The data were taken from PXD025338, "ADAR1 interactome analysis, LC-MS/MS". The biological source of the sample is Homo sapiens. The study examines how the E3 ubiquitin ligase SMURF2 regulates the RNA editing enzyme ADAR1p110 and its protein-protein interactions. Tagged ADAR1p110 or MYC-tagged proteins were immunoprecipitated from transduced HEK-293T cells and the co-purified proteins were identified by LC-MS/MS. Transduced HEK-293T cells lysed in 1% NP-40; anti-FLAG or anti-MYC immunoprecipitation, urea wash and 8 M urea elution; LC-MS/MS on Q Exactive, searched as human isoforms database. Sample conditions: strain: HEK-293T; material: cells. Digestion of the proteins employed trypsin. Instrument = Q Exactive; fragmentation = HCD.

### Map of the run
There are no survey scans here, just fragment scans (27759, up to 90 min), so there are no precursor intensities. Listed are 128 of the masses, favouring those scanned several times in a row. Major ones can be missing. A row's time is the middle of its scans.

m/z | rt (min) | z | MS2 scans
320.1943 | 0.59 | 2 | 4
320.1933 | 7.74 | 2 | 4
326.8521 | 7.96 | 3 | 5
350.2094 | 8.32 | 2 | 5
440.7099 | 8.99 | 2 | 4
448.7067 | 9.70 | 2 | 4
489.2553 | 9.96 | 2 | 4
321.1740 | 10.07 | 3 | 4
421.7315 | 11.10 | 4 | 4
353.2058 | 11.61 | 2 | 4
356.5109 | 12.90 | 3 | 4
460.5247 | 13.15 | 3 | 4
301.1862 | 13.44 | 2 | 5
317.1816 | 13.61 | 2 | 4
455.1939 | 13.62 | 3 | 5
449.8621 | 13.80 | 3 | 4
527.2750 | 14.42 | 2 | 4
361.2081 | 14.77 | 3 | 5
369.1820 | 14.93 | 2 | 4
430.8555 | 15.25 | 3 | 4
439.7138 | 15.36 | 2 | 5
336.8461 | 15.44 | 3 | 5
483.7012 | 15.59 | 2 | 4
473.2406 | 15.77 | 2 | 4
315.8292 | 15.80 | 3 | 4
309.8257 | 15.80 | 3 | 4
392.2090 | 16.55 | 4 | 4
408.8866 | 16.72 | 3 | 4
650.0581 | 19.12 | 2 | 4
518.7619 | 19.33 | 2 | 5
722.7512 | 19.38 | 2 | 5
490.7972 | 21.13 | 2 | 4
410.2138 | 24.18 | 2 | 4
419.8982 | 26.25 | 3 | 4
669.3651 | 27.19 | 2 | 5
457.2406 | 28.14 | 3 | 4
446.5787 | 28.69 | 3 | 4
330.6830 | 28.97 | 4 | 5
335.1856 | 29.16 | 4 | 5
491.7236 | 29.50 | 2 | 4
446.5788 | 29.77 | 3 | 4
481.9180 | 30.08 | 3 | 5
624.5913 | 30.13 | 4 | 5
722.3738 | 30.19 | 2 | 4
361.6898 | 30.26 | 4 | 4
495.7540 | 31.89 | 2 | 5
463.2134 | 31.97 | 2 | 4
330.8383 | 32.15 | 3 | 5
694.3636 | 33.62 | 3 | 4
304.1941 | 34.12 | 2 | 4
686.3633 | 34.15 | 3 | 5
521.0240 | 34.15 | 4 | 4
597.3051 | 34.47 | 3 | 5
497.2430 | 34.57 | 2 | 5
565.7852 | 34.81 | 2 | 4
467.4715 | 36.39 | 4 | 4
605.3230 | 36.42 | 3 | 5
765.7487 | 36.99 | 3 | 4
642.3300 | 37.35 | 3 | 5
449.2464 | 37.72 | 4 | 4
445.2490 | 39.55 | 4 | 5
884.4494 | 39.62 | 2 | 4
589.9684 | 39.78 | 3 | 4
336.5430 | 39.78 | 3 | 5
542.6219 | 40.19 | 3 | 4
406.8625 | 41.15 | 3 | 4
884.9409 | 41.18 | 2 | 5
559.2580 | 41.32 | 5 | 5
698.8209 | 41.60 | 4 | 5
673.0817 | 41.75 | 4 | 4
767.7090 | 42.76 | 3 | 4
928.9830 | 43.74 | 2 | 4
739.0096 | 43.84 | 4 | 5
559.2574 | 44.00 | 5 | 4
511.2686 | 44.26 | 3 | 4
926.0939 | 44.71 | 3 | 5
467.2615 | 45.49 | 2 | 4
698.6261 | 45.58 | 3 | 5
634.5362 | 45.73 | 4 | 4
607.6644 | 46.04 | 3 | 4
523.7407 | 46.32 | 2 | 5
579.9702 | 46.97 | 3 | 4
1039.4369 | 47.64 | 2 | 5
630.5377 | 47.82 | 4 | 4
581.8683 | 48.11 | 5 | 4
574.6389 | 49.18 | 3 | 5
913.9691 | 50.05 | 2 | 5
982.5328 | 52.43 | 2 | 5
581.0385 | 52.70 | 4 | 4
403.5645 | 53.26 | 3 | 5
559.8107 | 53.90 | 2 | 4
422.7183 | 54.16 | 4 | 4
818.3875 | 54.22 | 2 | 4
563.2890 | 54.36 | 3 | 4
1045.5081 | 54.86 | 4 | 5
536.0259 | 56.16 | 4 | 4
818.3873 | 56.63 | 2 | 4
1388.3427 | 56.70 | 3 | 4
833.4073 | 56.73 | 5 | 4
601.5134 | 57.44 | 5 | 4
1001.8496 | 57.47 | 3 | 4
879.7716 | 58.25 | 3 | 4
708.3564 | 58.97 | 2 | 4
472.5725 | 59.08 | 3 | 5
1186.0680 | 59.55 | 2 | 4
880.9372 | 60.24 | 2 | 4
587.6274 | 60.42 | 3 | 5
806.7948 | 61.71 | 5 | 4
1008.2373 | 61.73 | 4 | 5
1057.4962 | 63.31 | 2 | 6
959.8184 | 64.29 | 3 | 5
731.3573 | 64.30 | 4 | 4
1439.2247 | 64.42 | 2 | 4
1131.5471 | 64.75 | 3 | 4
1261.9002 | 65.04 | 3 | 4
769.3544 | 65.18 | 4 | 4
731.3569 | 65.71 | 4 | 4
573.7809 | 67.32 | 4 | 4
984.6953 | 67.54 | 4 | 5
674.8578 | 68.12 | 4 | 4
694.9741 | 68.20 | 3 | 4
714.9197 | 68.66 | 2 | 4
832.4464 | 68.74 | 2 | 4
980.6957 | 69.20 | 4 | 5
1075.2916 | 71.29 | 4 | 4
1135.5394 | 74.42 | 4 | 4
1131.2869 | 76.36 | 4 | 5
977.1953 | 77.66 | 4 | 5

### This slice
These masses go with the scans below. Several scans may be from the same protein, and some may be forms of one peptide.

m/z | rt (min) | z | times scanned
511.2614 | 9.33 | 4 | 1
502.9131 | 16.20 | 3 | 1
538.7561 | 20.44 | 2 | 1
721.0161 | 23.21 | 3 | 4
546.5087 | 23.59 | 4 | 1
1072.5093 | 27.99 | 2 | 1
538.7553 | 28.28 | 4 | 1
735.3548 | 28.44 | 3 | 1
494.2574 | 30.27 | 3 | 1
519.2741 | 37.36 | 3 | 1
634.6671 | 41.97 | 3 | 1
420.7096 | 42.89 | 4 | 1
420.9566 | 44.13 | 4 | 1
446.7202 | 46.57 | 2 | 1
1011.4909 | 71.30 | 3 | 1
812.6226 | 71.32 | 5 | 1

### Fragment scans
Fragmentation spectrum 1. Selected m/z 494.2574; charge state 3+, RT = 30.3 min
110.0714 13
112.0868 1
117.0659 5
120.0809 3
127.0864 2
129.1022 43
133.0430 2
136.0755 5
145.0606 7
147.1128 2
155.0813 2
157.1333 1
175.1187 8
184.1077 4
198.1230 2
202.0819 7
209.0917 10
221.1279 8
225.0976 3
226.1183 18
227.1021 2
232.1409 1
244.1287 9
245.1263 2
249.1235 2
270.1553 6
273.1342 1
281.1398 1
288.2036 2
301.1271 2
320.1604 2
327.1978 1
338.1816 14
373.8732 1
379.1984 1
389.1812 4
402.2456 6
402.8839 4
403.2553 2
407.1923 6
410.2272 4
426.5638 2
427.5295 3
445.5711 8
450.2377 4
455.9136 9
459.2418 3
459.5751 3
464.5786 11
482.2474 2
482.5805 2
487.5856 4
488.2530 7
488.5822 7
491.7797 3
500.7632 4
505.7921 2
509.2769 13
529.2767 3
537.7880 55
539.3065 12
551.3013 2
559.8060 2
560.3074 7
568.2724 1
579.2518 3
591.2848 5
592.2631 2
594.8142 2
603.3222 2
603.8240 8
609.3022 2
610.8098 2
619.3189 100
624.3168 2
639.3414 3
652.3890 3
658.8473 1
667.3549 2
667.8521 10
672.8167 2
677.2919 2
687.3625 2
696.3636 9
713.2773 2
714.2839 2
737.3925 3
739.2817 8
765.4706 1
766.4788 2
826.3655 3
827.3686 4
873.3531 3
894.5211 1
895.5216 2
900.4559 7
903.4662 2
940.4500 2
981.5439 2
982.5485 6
Fragment ions: imm(R-NH3) at 112.0868, int. GP-CO at 127.0864, imm(Y) at 136.0755, int. GP at 155.0813, y1 at 175.1187, b2-H2O at 226.1183, b2-NH3 at 227.1021, b2 at 244.1287, b5 2+ at 281.1398, y2 at 338.1816, b7 2+ at 379.1984, b3-H2O at 389.1812, b3 at 407.1923, y11 3+ at 455.9136, prec-H2O 3+ at 488.2530, prec-NH3 3+ at 488.5822, y8-NH3 2+ at 500.7632, y8 2+ at 509.2769, y9-NH3 2+ at 529.2767, y9 2+ at 537.7880, y4 at 568.2724, y10-NH3 2+ at 610.8098, y10 2+ at 619.3189, y7-NH3 at 903.4662
Best candidate: DKYGPPVRTEYR (99%)

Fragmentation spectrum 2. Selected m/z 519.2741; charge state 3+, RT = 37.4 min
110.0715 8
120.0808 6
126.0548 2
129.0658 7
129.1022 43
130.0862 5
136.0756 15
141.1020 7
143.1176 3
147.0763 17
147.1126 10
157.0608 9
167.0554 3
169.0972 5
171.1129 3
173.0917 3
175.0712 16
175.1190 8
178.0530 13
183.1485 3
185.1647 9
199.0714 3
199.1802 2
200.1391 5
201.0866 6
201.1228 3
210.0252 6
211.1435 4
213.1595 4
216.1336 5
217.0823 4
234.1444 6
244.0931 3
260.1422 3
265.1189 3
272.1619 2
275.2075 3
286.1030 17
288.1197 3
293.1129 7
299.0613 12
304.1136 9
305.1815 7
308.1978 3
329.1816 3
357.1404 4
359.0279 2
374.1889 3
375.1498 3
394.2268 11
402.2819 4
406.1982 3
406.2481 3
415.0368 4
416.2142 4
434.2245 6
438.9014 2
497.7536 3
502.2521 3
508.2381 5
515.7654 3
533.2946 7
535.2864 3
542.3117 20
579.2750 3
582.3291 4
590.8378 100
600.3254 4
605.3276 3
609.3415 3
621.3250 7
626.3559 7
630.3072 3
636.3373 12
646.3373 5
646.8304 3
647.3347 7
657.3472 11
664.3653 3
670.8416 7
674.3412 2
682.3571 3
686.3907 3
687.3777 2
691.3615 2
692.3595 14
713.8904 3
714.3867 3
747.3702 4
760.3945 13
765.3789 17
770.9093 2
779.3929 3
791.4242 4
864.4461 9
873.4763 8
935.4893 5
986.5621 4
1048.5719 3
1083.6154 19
Fragment ions: y1-H2O at 129.1022, y1-NH3 at 130.0862, imm(Y) at 136.0756, y1 at 147.1126, b2 at 216.1336, y2 at 275.2075, y6-H2O 2+ at 374.1889, y3 at 406.2481, b9-H2O 2+ at 502.2521, b4 at 508.2381, y4 at 535.2864, b5 at 621.3250, y5 at 636.3373, a6 at 664.3653, y11 2+ at 670.8416, b6 at 692.3595, y6-H2O at 747.3702, y6 at 765.3789, b7 at 791.4242, y7 at 864.4461, y8 at 935.4893, y9 at 1048.5719
Best candidate: SKYEIAVETEMKK (99%)

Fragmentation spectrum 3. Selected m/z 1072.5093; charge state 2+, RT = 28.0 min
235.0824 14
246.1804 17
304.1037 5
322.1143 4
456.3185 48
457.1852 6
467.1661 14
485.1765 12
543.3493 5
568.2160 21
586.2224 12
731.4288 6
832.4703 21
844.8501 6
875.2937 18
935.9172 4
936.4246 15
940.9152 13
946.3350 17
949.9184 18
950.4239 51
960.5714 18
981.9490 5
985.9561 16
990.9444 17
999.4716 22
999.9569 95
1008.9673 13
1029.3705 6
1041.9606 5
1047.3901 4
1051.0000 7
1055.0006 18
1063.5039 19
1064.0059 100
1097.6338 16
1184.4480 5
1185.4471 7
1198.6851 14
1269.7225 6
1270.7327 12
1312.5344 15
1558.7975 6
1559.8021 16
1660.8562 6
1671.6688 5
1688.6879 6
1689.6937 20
Fragment ions: b2 at 235.0824, y2 at 246.1804, b3-H2O at 304.1037, b3 at 322.1143, y4 at 456.3185, a4 at 457.1852, b4-H2O at 467.1661, b4 at 485.1765, y5 at 543.3493, b5-H2O at 568.2160, b5 at 586.2224, y7 at 731.4288, y8 at 832.4703, b15 2+ at 844.8501, b7 at 875.2937, b17-H2O 2+ at 940.9152, b8 at 946.3350, b17 2+ at 949.9184, y9 at 960.5714, b18-NH3 2+ at 990.9444, b9-H2O at 1029.3705, b9 at 1047.3901, prec-H2O 2+ at 1063.5039, prec-NH3 2+ at 1064.0059, y10 at 1097.6338, b10 at 1184.4480, b10 iso1 at 1185.4471, y11 at 1198.6851, y12 at 1269.7225, b11 at 1312.5344, y14 at 1558.7975, b15-NH3 at 1671.6688, b15 at 1688.6879
Best candidate: HN(-nh3)SYTC(cam)EATHKTSTSPIVK (75%)

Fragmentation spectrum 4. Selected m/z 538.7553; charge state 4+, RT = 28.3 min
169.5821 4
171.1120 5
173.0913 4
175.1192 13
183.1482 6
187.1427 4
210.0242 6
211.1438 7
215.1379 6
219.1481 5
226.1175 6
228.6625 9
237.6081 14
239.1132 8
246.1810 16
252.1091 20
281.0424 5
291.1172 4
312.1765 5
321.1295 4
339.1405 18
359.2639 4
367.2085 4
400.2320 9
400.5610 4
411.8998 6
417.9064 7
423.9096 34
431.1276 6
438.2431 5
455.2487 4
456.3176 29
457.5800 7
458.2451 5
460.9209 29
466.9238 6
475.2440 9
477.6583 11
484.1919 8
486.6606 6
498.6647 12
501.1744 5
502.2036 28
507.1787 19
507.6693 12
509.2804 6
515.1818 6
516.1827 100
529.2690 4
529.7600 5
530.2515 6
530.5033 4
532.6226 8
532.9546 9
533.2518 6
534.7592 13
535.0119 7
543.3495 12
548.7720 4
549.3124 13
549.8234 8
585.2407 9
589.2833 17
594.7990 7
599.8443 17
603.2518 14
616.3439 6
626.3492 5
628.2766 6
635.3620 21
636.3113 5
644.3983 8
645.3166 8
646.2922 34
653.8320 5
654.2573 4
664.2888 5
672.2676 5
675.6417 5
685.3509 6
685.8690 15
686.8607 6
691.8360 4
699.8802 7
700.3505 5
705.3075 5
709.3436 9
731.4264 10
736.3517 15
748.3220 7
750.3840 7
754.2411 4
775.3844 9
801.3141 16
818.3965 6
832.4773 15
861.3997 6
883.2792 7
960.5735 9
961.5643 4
Fragment ions: y4 2+ at 228.6625, y2 at 246.1810, b2 at 252.1091, b3-H2O at 321.1295, b3 at 339.1405, y3 at 359.2639, int. THK at 367.2085, y11 3+ at 400.2320, y12 3+ at 423.9096, int. ATHK at 438.2431, y4 at 456.3176, y13 3+ at 466.9238, b4-H2O at 484.1919, b4 at 502.2036, y5 at 543.3495, y10 2+ at 549.3124, b5-H2O at 585.2407, y11 2+ at 599.8443, b5 at 603.2518, y12-H2O 2+ at 626.3492, y12 2+ at 635.3620, y6 at 644.3983, y13 2+ at 699.8802, y7 at 731.4264, b6 at 754.2411, y14 2+ at 775.3844, y8 at 832.4773, b7 at 883.2792, y9 at 960.5735
Best candidate: HNSYTC(triox)EATHKTSTSPIVK (90%)

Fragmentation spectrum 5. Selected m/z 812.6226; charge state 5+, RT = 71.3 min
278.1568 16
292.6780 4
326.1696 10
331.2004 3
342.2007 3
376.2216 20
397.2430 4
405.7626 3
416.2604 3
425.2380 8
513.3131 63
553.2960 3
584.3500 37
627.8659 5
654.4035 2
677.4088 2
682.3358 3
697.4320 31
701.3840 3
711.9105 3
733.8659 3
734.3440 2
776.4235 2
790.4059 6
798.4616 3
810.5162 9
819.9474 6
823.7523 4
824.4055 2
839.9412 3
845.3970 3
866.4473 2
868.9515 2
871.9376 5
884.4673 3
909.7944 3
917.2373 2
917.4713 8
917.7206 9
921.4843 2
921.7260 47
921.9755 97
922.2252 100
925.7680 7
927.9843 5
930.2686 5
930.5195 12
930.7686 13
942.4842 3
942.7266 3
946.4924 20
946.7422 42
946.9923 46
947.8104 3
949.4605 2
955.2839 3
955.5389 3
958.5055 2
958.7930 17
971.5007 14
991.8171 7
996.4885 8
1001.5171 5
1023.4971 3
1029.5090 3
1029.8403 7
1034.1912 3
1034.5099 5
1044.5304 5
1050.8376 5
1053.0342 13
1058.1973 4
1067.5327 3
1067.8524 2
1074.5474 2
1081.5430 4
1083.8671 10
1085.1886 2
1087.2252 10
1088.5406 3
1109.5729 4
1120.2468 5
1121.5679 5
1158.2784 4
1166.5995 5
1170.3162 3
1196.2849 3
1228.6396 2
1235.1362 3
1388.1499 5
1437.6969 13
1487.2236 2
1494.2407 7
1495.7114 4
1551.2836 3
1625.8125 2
Fragment ions: y5 2+ at 292.6780, int. PDL at 326.1696, b3 at 376.2216, y7-NH3 2+ at 397.2430, y7 2+ at 405.7626, y3 at 416.2604, int. LVPD at 425.2380, y4 at 513.3131, int. PDLVQ at 553.2960, y5 at 584.3500, y12 2+ at 654.4035, int. PDLVQE at 682.3358, y6 at 697.4320, b6 at 701.3840, y13 2+ at 711.9105, y14 2+ at 776.4235, y7 at 810.5162, y15 2+ at 819.9474, y22 3+ at 823.7523, y23 3+ at 866.4473, y16 2+ at 884.4673, b15 2+ at 921.4843, y17 2+ at 927.9843, y18 2+ at 971.5007, y26 3+ at 1001.5171, y27 3+ at 1044.5304, b27 3+ at 1050.8376, y19 2+ at 1053.0342, b28 3+ at 1083.8671, y28 3+ at 1087.2252, y20 2+ at 1109.5729, y29 3+ at 1120.2468, b29 3+ at 1121.5679, y21 2+ at 1166.5995, y31 3+ at 1196.2849, y32 3+ at 1228.6396, y22 2+ at 1235.1362
Best candidate: YLVPDLVQEYIEKHNLYSSESEDRNAGVILAPLQR (99%)

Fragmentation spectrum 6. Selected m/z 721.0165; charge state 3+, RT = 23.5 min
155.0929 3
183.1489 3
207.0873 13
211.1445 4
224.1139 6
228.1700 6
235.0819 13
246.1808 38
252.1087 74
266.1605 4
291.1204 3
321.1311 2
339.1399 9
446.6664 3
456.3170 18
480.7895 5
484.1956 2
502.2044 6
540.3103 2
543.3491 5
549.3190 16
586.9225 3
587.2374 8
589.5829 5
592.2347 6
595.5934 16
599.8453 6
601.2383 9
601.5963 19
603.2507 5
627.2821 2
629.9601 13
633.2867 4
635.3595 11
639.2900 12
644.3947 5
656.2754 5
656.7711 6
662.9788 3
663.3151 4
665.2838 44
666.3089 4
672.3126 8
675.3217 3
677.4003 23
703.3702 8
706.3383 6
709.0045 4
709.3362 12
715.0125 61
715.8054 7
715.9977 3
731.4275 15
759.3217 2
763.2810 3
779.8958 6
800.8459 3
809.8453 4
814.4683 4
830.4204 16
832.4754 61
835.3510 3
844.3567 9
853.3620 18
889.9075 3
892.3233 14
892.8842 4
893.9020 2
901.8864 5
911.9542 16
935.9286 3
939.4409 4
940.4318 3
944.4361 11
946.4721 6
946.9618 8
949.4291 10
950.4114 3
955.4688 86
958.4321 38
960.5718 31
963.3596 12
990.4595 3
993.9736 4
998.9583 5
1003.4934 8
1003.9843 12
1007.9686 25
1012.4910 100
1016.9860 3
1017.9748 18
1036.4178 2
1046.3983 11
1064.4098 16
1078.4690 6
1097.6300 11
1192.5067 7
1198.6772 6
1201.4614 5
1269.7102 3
Against scan 4, this peptide measures about 9.04 Da heavier. The peaks in common include scan 4's y5, y6, y7, y8, y9, y10 2+, y11 2+ and y12 2+. Shifted by that mass, divided by the ion's charge: scan 4's b6 to 763.2810, b7 to 892.3233, y14 2+ to 779.8958.
Fragment ions: int. PI-CO at 183.1489, int. PI at 211.1445, a2 at 224.1139, y2-H2O at 228.1700, b2-NH3 at 235.0819, y2 at 246.1808, b2 at 252.1087, int. HK at 266.1605, b3-H2O at 321.1311, b3 at 339.1399, b7 2+ at 446.6664, y4 at 456.3170, y9 2+ at 480.7895, b4-H2O at 484.1956, b4 at 502.2044, y10-H2O 2+ at 540.3103, y5 at 543.3491, y10 2+ at 549.3190, b10-H2O 2+ at 592.2347, y11 2+ at 599.8453, b10 2+ at 601.2383, b5 at 603.2507, y12 2+ at 635.3595, y6 at 644.3947, b11-H2O 2+ at 656.2754, b11-NH3 2+ at 656.7711, b11 2+ at 665.2838, prec-H2O 3+ at 715.0125, b12 2+ at 715.8054, y7 at 731.4275, b13 2+ at 759.3217, b6 at 763.2810, y14 2+ at 779.8958, b14-H2O 2+ at 800.8459, b14 2+ at 809.8453, y8-H2O at 814.4683, y15 2+ at 830.4204, y8 at 832.4754, b15-H2O 2+ at 844.3567, b15 2+ at 853.3620, b7 at 892.3233, b16-H2O 2+ at 892.8842, b16 2+ at 901.8864, y16 2+ at 911.9542, y17-H2O 2+ at 946.4721, y17-NH3 2+ at 946.9618, b17-H2O 2+ at 949.4291, y17 2+ at 955.4688, b17 2+ at 958.4321, y9 at 960.5718, b8 at 963.3596, b18-H2O 2+ at 998.9583, y18-H2O 2+ at 1003.4934, y18-NH3 2+ at 1003.9843, b18 2+ at 1007.9686, y18 2+ at 1012.4910, a9 at 1036.4178, b9-H2O at 1046.3983, b9 at 1064.4098, y10 at 1097.6300, y11 at 1198.6772, b10 at 1201.4614, y12 at 1269.7102
Best candidate: HNSYTC(cam)EATHKTSTSPIVK (99%)

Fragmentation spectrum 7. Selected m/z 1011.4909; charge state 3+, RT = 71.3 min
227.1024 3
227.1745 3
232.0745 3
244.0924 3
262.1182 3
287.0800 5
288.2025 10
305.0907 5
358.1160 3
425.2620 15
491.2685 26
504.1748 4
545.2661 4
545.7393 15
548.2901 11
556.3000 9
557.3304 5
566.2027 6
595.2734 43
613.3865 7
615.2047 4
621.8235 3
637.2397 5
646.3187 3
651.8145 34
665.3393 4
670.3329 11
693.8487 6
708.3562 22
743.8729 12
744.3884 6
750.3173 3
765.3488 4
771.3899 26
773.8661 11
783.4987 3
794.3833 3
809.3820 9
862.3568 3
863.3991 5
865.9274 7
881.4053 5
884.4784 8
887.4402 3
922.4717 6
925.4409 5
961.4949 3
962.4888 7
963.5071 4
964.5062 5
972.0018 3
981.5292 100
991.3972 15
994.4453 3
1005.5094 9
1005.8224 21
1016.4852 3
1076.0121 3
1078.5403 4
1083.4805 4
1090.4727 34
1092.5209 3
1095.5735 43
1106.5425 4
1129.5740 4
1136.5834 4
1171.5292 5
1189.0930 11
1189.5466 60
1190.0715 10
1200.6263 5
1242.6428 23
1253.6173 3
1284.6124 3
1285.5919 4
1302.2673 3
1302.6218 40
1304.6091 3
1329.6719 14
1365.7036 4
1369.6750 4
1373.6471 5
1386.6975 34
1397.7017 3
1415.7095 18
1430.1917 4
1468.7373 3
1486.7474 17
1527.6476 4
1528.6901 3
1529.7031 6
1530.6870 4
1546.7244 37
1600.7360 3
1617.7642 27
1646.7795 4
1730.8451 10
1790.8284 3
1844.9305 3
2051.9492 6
Fragment ions: int. LL at 227.1745, int. AC(cam) at 232.0745, int. EN at 244.0924, int. FN at 262.1182, int. C(cam)GS-H2O at 287.0800, y2 at 288.2025, int. C(cam)GS at 305.0907, y3 at 425.2620, y8 2+ at 491.2685, b4 at 504.1748, b9 2+ at 545.7393, y9 2+ at 548.2901, y4 at 556.3000, b10 2+ at 595.2734, b5-H2O at 615.2047, y10 2+ at 621.8235, b11 2+ at 651.8145, y11 2+ at 665.3393, y12 2+ at 693.8487, b12 2+ at 708.3562, b13 2+ at 743.8729, y13-NH3 2+ at 765.3488, y6 at 771.3899, y13 2+ at 773.8661, y14 2+ at 809.3820, b7 at 862.3568, y15 2+ at 865.9274, y7 at 884.4784, y16 2+ at 922.4717, y8-NH3 at 964.5062, y17 2+ at 972.0018, y8 at 981.5292, b8 at 991.3972, prec-NH3 3+ at 1005.8224, y9-NH3 at 1078.5403, b9 at 1090.4727, y9 at 1095.5735, y20 2+ at 1136.5834, b10-H2O at 1171.5292, b10 at 1189.5466, y21 2+ at 1200.6263, y10 at 1242.6428, b11-H2O at 1284.6124, b11-NH3 at 1285.5919, b11 at 1302.6218, b23 2+ at 1304.6091, y11 at 1329.6719, y12-NH3 at 1369.6750, y12 at 1386.6975, b12-H2O at 1397.7017, b12 at 1415.7095, b13-H2O at 1468.7373, b13 at 1486.7474, y13-NH3 at 1529.7031, y13 at 1546.7244, y14-NH3 at 1600.7360, y14 at 1617.7642, b14 at 1646.7795, y15 at 1730.8451, b16 at 1790.8284, b18 at 2051.9492
Best candidate: (ac)-MENSEKTEVVLLAC(cam)GSFNPITNMHLR (99%)

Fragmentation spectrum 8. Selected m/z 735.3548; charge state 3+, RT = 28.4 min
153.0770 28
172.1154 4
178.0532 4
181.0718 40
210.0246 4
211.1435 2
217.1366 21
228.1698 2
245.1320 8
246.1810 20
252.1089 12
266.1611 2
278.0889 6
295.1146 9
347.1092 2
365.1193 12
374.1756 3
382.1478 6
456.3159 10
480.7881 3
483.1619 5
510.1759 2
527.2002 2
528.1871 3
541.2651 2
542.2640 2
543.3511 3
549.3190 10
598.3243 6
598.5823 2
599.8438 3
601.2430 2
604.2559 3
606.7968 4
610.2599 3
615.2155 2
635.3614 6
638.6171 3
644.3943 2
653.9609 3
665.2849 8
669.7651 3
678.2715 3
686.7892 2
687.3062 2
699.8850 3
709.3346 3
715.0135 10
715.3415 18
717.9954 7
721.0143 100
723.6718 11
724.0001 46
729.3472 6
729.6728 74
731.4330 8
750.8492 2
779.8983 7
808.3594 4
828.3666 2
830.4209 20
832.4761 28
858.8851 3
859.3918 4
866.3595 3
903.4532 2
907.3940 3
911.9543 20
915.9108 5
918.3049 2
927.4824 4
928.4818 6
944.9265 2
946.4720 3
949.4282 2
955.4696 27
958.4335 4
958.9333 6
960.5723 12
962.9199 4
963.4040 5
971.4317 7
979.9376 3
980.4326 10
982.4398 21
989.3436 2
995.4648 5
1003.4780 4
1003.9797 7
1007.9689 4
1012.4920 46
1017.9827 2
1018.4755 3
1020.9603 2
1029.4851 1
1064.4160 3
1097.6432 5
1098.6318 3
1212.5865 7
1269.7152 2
Compared with scan 6, the neutral mass is about 43.01 Da heavier. Shared peaks include scan 6's y11 2+, y12, y12 2+, y14 2+, y15 2+, y16 2+, y17 2+ and y18 2+. Moved by the same mass, divided by the ion's charge: that scan's b3 to 382.1478, b11 2+ to 686.7892, b17 2+ to 979.9376.
Fragment ions: a1 at 153.0770, b1 at 181.0718, int. PI at 211.1435, y2-H2O at 228.1698, y2 at 246.1810, int. HK at 266.1611, b2-NH3 at 278.0889, b2 at 295.1146, b3-NH3 at 365.1193, b3 at 382.1478, y4 at 456.3159, y9 2+ at 480.7881, b4-H2O at 527.2002, b4-NH3 at 528.1871, y5 at 543.3511, y10 2+ at 549.3190, y11 2+ at 599.8438, y12 2+ at 635.3614, y6 at 644.3943, b11-NH3 2+ at 678.2715, b11 2+ at 686.7892, y13 2+ at 699.8850, prec-H2O 3+ at 729.3472, prec-NH3 3+ at 729.6728, y7 at 731.4330, y14 2+ at 779.8983, y15 2+ at 830.4209, y8 at 832.4761, b15-NH3 2+ at 866.3595, y16 2+ at 911.9543, b7-NH3 at 918.3049, y17-H2O 2+ at 946.4720, y17 2+ at 955.4696, y9 at 960.5723, b17-NH3 2+ at 971.4317, b17 2+ at 979.9376, b8-NH3 at 989.3436, y18-H2O 2+ at 1003.4780, y18-NH3 2+ at 1003.9797, y18 2+ at 1012.4920, b18-NH3 2+ at 1020.9603, y12 at 1269.7152
Best candidate: (carb)-HNSYTC(cam)EATHKTSTSPIVK (85%)

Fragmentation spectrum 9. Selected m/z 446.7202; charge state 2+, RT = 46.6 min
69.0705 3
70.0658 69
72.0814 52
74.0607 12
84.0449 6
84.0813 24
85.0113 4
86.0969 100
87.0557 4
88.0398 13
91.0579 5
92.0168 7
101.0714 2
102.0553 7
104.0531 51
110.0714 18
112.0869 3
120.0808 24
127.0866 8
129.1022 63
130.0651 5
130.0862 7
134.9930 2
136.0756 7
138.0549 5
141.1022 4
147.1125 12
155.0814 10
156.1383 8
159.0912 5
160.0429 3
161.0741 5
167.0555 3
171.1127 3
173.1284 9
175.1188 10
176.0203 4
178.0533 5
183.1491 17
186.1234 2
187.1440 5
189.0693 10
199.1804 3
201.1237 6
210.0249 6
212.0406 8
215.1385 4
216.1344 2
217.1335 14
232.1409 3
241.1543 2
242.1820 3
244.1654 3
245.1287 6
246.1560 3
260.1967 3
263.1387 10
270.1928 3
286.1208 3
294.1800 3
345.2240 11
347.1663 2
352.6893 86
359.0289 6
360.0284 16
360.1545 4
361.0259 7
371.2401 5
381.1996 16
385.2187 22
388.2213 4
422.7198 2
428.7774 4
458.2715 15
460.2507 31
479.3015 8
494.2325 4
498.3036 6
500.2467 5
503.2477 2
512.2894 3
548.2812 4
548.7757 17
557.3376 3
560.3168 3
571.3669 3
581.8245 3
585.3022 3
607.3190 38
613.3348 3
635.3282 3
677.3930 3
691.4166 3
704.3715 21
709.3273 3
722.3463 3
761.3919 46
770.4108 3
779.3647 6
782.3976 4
Fragment ions: imm(P) at 70.0658, imm(V) at 72.0814, imm(D) at 88.0398, imm(M) at 104.0531, imm(R-NH3) at 112.0869, imm(F) at 120.0808, int. GP-CO at 127.0866, int. GP at 155.0814, a2 at 161.0741, int. VA at 171.1127, y1 at 175.1188, b2 at 189.0693, int. PF-CO at 217.1335, int. PF at 245.1287, y2 at 246.1560, b3 at 286.1208, y3 at 345.2240, y6 2+ at 352.6893, int. PFD at 360.1545, y7 2+ at 381.1996, y4 at 460.2507, y5 at 607.3190, y6 at 704.3715, y7 at 761.3919
Best candidate: MGPFDVAR (99%)

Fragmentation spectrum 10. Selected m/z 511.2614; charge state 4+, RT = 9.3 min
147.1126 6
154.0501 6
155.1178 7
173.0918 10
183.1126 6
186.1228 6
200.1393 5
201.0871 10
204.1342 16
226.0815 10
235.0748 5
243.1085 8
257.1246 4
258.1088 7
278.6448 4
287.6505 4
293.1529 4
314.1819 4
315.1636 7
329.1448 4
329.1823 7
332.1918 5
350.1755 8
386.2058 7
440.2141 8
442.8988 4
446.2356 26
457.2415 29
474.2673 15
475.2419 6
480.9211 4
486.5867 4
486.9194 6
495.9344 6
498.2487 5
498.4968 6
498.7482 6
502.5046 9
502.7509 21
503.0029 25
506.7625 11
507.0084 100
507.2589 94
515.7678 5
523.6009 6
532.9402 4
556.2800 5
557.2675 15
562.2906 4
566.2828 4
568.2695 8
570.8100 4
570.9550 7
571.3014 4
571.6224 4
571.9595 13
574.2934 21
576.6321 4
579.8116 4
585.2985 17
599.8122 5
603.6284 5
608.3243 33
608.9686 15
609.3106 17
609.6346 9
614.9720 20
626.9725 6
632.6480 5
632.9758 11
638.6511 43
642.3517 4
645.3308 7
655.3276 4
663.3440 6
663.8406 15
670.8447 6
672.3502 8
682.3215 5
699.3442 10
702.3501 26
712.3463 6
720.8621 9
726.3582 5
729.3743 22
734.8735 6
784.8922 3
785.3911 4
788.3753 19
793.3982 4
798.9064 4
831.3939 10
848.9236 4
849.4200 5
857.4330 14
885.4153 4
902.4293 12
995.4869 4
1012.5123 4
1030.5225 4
Fragment ions: no assignments
Best candidate: no reliable match

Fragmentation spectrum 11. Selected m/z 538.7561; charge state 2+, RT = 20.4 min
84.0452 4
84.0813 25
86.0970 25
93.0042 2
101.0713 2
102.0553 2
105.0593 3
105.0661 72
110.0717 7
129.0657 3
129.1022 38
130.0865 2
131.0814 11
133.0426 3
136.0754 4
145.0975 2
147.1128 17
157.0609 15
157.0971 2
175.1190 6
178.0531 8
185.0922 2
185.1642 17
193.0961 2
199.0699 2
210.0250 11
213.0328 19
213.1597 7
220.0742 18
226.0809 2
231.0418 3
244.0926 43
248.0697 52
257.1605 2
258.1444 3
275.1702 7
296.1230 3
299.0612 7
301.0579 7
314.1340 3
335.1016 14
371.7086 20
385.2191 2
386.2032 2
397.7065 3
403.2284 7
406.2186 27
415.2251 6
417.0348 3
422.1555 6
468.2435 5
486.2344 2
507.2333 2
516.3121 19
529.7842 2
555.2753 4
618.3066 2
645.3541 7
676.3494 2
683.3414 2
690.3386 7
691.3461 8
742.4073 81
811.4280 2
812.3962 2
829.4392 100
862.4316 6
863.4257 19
Fragment ions: imm(E-H2O) at 84.0452, imm(K-NH3) at 84.0813, imm(L/I) at 86.0970, imm(Q) at 101.0713, imm(E) at 102.0553, y1-H2O at 129.1022, y1-NH3 at 130.0865, imm(C(cam)) at 133.0426, y1 at 147.1128, int. SP-CO at 157.0971, int. SP at 185.0922, a2 at 220.0742, b2 at 248.0697, y2-H2O at 257.1605, y2-NH3 at 258.1444, y2 at 275.1702, int. SPE-H2O at 296.1230, int. SPE at 314.1340, b3 at 335.1016, y6 2+ at 371.7086, y3-H2O at 385.2191, y3-NH3 at 386.2032, y3 at 403.2284, y7-H2O 2+ at 406.2186, y7 2+ at 415.2251, int. PELQ at 468.2435, y8-H2O 2+ at 486.2344, y4 at 516.3121, y5 at 645.3541, y6 at 742.4073, y7-H2O at 811.4280, y7 at 829.4392
Best candidate: SC(cam)SPELQQK (99%)

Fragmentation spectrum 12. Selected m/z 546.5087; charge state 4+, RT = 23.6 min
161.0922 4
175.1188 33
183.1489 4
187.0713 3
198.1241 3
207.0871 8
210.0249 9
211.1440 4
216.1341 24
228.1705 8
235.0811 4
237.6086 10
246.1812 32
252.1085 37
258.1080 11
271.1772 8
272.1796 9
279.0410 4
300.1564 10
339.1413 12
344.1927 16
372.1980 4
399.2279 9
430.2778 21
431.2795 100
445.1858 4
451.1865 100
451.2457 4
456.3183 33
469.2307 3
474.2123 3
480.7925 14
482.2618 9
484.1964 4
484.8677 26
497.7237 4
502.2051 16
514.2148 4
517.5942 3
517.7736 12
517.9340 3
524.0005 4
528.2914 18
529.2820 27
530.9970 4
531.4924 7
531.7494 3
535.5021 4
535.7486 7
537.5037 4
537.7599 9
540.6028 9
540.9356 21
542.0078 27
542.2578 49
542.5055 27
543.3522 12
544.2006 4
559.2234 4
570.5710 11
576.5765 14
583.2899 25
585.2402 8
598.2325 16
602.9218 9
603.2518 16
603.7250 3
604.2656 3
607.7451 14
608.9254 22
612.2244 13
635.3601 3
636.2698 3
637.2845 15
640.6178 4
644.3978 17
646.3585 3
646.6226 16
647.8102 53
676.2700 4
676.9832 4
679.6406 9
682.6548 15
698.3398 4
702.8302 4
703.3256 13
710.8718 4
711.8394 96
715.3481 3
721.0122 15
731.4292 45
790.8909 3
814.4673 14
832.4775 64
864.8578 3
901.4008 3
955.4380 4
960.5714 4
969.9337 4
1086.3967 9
Compared with scan 6, the neutral mass is about 21.98 Da heavier. Shared peaks include scan 6's y4, y5, y6, y7, y8, y9, y9 2+ and y12 2+. Moved by the same mass, divided by the ion's charge: scan 6's b9 to 1086.3967, b10 2+ to 612.2244, b11 2+ to 676.2700, y14 2+ to 790.8909.
Fragment ions: int. PI-CO at 183.1489, int. PI at 211.1440, y2-H2O at 228.1705, b2-NH3 at 235.0811, y2 at 246.1812, b2 at 252.1085, y5 2+ at 272.1796, b3 at 339.1413, b11 3+ at 451.1865, y4 at 456.3183, a4 at 474.2123, y9 2+ at 480.7925, b4-H2O at 484.1964, b12 3+ at 484.8677, b4 at 502.2051, prec-H2O 4+ at 542.0078, prec-NH3 4+ at 542.2578, prec-NH3 4+ iso1 at 542.5055, y5 at 543.3522, b15 3+ at 576.5765, b5-H2O at 585.2402, b5 at 603.2518, b10-NH3 2+ at 603.7250, b16 3+ at 608.9254, b10 2+ at 612.2244, y12 2+ at 635.3601, y6 at 644.3978, b17 3+ at 646.6226, b11 2+ at 676.2700, b18 3+ at 679.6406, y18 3+ at 682.6548, y13 2+ at 710.8718, y7 at 731.4292, y14 2+ at 790.8909, y8-H2O at 814.4673, y8 at 832.4775, y9 at 960.5714, b9 at 1086.3967
Best candidate: HNSYTC(cam)EATHKTSTSPIVK + a sodium ion in place of a proton (+21.982 Da) (site open) (90%)

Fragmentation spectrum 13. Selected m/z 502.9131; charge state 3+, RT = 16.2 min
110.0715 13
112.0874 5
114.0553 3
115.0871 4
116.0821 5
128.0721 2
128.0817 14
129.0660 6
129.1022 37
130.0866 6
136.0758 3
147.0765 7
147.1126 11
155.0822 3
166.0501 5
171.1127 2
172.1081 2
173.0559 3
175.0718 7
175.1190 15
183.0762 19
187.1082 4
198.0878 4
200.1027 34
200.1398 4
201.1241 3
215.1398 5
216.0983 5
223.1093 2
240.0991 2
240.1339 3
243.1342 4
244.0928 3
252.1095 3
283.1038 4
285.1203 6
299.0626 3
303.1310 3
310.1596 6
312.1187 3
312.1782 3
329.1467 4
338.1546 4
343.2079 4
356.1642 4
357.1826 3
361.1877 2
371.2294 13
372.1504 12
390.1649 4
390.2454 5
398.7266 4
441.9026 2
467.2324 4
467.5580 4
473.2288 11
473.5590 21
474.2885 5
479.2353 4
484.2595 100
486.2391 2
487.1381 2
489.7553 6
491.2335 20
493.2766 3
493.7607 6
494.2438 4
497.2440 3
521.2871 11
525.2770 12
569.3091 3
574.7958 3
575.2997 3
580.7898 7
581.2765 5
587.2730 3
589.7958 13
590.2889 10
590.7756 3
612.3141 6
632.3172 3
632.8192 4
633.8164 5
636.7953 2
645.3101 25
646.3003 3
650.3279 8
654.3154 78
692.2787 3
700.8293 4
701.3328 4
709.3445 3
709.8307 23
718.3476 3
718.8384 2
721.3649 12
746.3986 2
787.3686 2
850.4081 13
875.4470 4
Fragment ions: imm(R-NH3) at 112.0874, y1-H2O at 129.1022, y1-NH3 at 130.0866, y1 at 147.1126, a2 at 172.1081, b2-NH3 at 183.0762, b2 at 200.1027, b3-NH3 at 312.1187, b3 at 329.1467, y6 2+ at 361.1877, y3 at 390.2454, y12 3+ at 479.2353, y8 2+ at 489.7553, y4 at 521.2871, y9 2+ at 525.2770, y10-H2O 2+ at 580.7898, y10-NH3 2+ at 581.2765, y10 2+ at 589.7958, y5-H2O at 632.3172, y11-H2O 2+ at 645.3101, y5 at 650.3279, y11 2+ at 654.3154, y12-H2O 2+ at 709.3445, y12-NH3 2+ at 709.8307, y12 2+ at 718.3476, y6 at 721.3649, y7 at 850.4081
Best candidate: AQEEAKEAEMSRK (99%)

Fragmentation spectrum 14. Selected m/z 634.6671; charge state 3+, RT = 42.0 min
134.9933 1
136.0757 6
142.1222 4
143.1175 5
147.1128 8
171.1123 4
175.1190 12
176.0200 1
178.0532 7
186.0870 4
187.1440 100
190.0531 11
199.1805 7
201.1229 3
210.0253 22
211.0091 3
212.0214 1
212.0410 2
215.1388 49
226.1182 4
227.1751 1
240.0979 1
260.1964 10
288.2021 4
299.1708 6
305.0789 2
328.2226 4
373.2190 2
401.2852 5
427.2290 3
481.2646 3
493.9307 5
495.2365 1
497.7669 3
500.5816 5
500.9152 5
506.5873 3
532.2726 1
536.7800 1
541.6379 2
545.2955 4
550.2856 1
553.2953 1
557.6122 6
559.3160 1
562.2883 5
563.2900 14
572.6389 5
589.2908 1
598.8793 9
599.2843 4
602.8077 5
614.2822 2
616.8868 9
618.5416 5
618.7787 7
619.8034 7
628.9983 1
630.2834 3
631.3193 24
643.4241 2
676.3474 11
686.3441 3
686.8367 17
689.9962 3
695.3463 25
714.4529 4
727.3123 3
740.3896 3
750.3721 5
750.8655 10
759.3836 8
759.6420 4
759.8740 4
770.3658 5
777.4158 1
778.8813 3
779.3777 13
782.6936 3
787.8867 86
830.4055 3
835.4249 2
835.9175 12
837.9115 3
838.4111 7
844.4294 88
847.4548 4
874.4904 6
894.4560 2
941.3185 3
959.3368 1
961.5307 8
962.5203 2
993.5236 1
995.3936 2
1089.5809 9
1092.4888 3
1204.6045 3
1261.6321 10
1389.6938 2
Fragment ions: int. IG-CO at 143.1175, int. IG at 171.1123, y1 at 175.1190, int. GQ at 186.0870, a2 at 187.1440, int. II-CO at 199.1805, b2 at 215.1388, int. II at 227.1751, y2 at 288.2021, int. IGQ at 299.1708, b3 at 328.2226, y3 at 401.2852, int. IGQQ at 427.2290, y8 2+ at 481.2646, y9-NH3 2+ at 536.7800, y9 2+ at 545.2955, y15 3+ at 563.2900, y10 2+ at 602.8077, y11 2+ at 631.3193, y5 at 643.4241, y12-H2O 2+ at 686.3441, y12-NH3 2+ at 686.8367, y12 2+ at 695.3463, y13-H2O 2+ at 750.3721, y13-NH3 2+ at 750.8655, y13 2+ at 759.3836, y14-H2O 2+ at 778.8813, y14-NH3 2+ at 779.3777, y14 2+ at 787.8867, y15-H2O 2+ at 835.4249, y15-NH3 2+ at 835.9175, y15 2+ at 844.4294, y7 at 874.4904, y8 at 961.5307, y9 at 1089.5809, y10 at 1204.6045, y11 at 1261.6321, y12 at 1389.6938
Best candidate: TIIGQQGDQSC(cam)ANKLLR (99%)

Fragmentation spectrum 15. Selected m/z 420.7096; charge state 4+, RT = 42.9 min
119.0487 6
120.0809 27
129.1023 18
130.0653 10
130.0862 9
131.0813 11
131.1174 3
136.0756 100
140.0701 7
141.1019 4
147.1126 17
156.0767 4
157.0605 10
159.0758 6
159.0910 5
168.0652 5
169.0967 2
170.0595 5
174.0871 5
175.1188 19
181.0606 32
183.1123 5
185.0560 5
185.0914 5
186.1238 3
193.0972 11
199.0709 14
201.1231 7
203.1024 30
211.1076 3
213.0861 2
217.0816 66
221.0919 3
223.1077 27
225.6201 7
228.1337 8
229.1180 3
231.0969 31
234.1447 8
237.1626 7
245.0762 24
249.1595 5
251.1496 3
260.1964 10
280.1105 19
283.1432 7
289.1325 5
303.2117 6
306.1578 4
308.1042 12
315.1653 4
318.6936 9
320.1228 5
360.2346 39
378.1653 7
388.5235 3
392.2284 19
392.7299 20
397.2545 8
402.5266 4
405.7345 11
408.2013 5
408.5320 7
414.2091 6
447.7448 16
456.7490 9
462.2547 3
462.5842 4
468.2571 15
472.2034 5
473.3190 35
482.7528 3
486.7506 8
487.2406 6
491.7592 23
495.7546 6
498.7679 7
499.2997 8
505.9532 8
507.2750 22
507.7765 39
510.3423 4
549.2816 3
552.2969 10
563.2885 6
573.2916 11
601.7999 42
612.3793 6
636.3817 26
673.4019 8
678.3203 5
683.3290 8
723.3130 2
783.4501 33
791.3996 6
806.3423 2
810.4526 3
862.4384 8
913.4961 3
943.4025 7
Fragment ions: y1-H2O at 129.1023, y1-NH3 at 130.0862, imm(Y) at 136.0756, y1 at 147.1126, b2-NH3 at 211.1076, b2 at 228.1337, y2 at 260.1964, b3 at 315.1653, y3 at 397.2545, y6 2+ at 405.7345, y8-H2O 2+ at 482.7528, y8 2+ at 491.7592, y4 at 510.3423, y9 2+ at 573.2916, y10 2+ at 601.7999, y5 at 673.4019, y11 2+ at 683.3290, y6 at 810.4526
Best candidate: INSYGYGDHYIHIK (99%)

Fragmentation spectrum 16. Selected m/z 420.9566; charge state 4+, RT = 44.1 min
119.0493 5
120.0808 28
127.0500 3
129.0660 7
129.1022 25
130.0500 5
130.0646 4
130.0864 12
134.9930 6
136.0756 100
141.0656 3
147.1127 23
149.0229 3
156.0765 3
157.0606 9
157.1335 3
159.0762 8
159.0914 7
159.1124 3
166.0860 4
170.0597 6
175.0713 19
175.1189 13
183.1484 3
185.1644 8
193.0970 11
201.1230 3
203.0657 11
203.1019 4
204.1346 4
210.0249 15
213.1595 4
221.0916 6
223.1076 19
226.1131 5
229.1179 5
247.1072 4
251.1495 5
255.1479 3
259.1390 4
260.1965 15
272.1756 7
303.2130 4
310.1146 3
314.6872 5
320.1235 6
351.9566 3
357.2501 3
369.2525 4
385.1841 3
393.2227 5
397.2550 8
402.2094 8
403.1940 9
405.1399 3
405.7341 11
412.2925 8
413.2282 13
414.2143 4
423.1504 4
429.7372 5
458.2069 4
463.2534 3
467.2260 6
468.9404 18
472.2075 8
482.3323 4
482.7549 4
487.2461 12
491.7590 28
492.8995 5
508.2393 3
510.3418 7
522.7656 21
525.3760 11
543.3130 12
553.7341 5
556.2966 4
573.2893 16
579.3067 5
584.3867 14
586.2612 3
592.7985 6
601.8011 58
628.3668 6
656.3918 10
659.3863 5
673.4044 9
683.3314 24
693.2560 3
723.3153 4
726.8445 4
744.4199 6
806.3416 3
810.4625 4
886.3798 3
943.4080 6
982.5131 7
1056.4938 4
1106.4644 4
Compared with scan 15, the neutral mass is about 0.99 Da heavier. Recurring here: scan 15's y4, y5, y6, y6 2+, y8 2+, y9 2+, y10 2+ and y11 2+. Moved by the same mass: that scan's b2 to 229.1179.
Fragment ions: y1-H2O at 129.1022, y1-NH3 at 130.0864, imm(Y) at 136.0756, y1 at 147.1127, a2 at 201.1230, b2 at 229.1179, y2 at 260.1965, int. GDH at 310.1146, y3 at 397.2550, y6 2+ at 405.7341, int. HYI at 414.2143, int. N(deam)SYG at 423.1504, y8-H2O 2+ at 482.7549, y8 2+ at 491.7590, y4 at 510.3418, y9 2+ at 573.2893, y10-H2O 2+ at 592.7985, y10 2+ at 601.8011, y5 at 673.4044, y11 2+ at 683.3314, y12 2+ at 726.8445, y6 at 810.4625, y8 at 982.5131
Best candidate: IN(deam)SYGYGDHYIHIK (98%)

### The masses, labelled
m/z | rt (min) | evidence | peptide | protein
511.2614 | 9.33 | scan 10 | unknown | -
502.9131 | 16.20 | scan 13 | AQEEAKEAEMSRK | DNAJC9
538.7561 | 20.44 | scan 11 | SC(cam)SPELQQK | CBR1
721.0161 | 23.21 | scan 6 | HNSYTC(cam)EATHKTSTSPIVK | -
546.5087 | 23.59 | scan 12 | HNSYTC(cam)EATHKTSTSPIVK with a sodium ion in place of a proton (+21.982 Da) (unlocalised) | -
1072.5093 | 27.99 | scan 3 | HN(-nh3)SYTC(cam)EATHKTSTSPIVK (uncertain) | -
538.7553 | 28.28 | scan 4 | HNSYTC(triox)EATHKTSTSPIVK | -
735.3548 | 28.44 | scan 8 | (carb)-HNSYTC(cam)EATHKTSTSPIVK | -
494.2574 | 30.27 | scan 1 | DKYGPPVRTEYR | SRSF6
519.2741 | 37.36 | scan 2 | SKYEIAVETEMKK | RFC1
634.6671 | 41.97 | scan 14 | TIIGQQGDQSC(cam)ANKLLR | RFC1
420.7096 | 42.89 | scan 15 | INSYGYGDHYIHIK | DNAJA3
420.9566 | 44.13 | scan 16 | IN(deam)SYGYGDHYIHIK | DNAJA3
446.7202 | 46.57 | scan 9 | MGPFDVAR | RFC1
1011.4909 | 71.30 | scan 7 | (ac)-MENSEKTEVVLLAC(cam)GSFNPITNMHLR | NMNAT1
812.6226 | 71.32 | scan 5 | YLVPDLVQEYIEKHNLYSSESEDRNAGVILAPLQR | NMNAT1

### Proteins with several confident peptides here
- Scans 2, 9 and 14: 3 peptides of Replication factor C subunit 1 (RFC1, P35251). These scans cover residues 487-499, 597-613 and 846-853 of its 1148 residues.
- Scans 5 and 7: 2 peptides of Nicotinamide/nicotinic acid mononucleotide adenylyltransferase 1 (NMNAT1, Q9HAN9). These scans cover residues 1-26 and 238-272 of its 279 residues.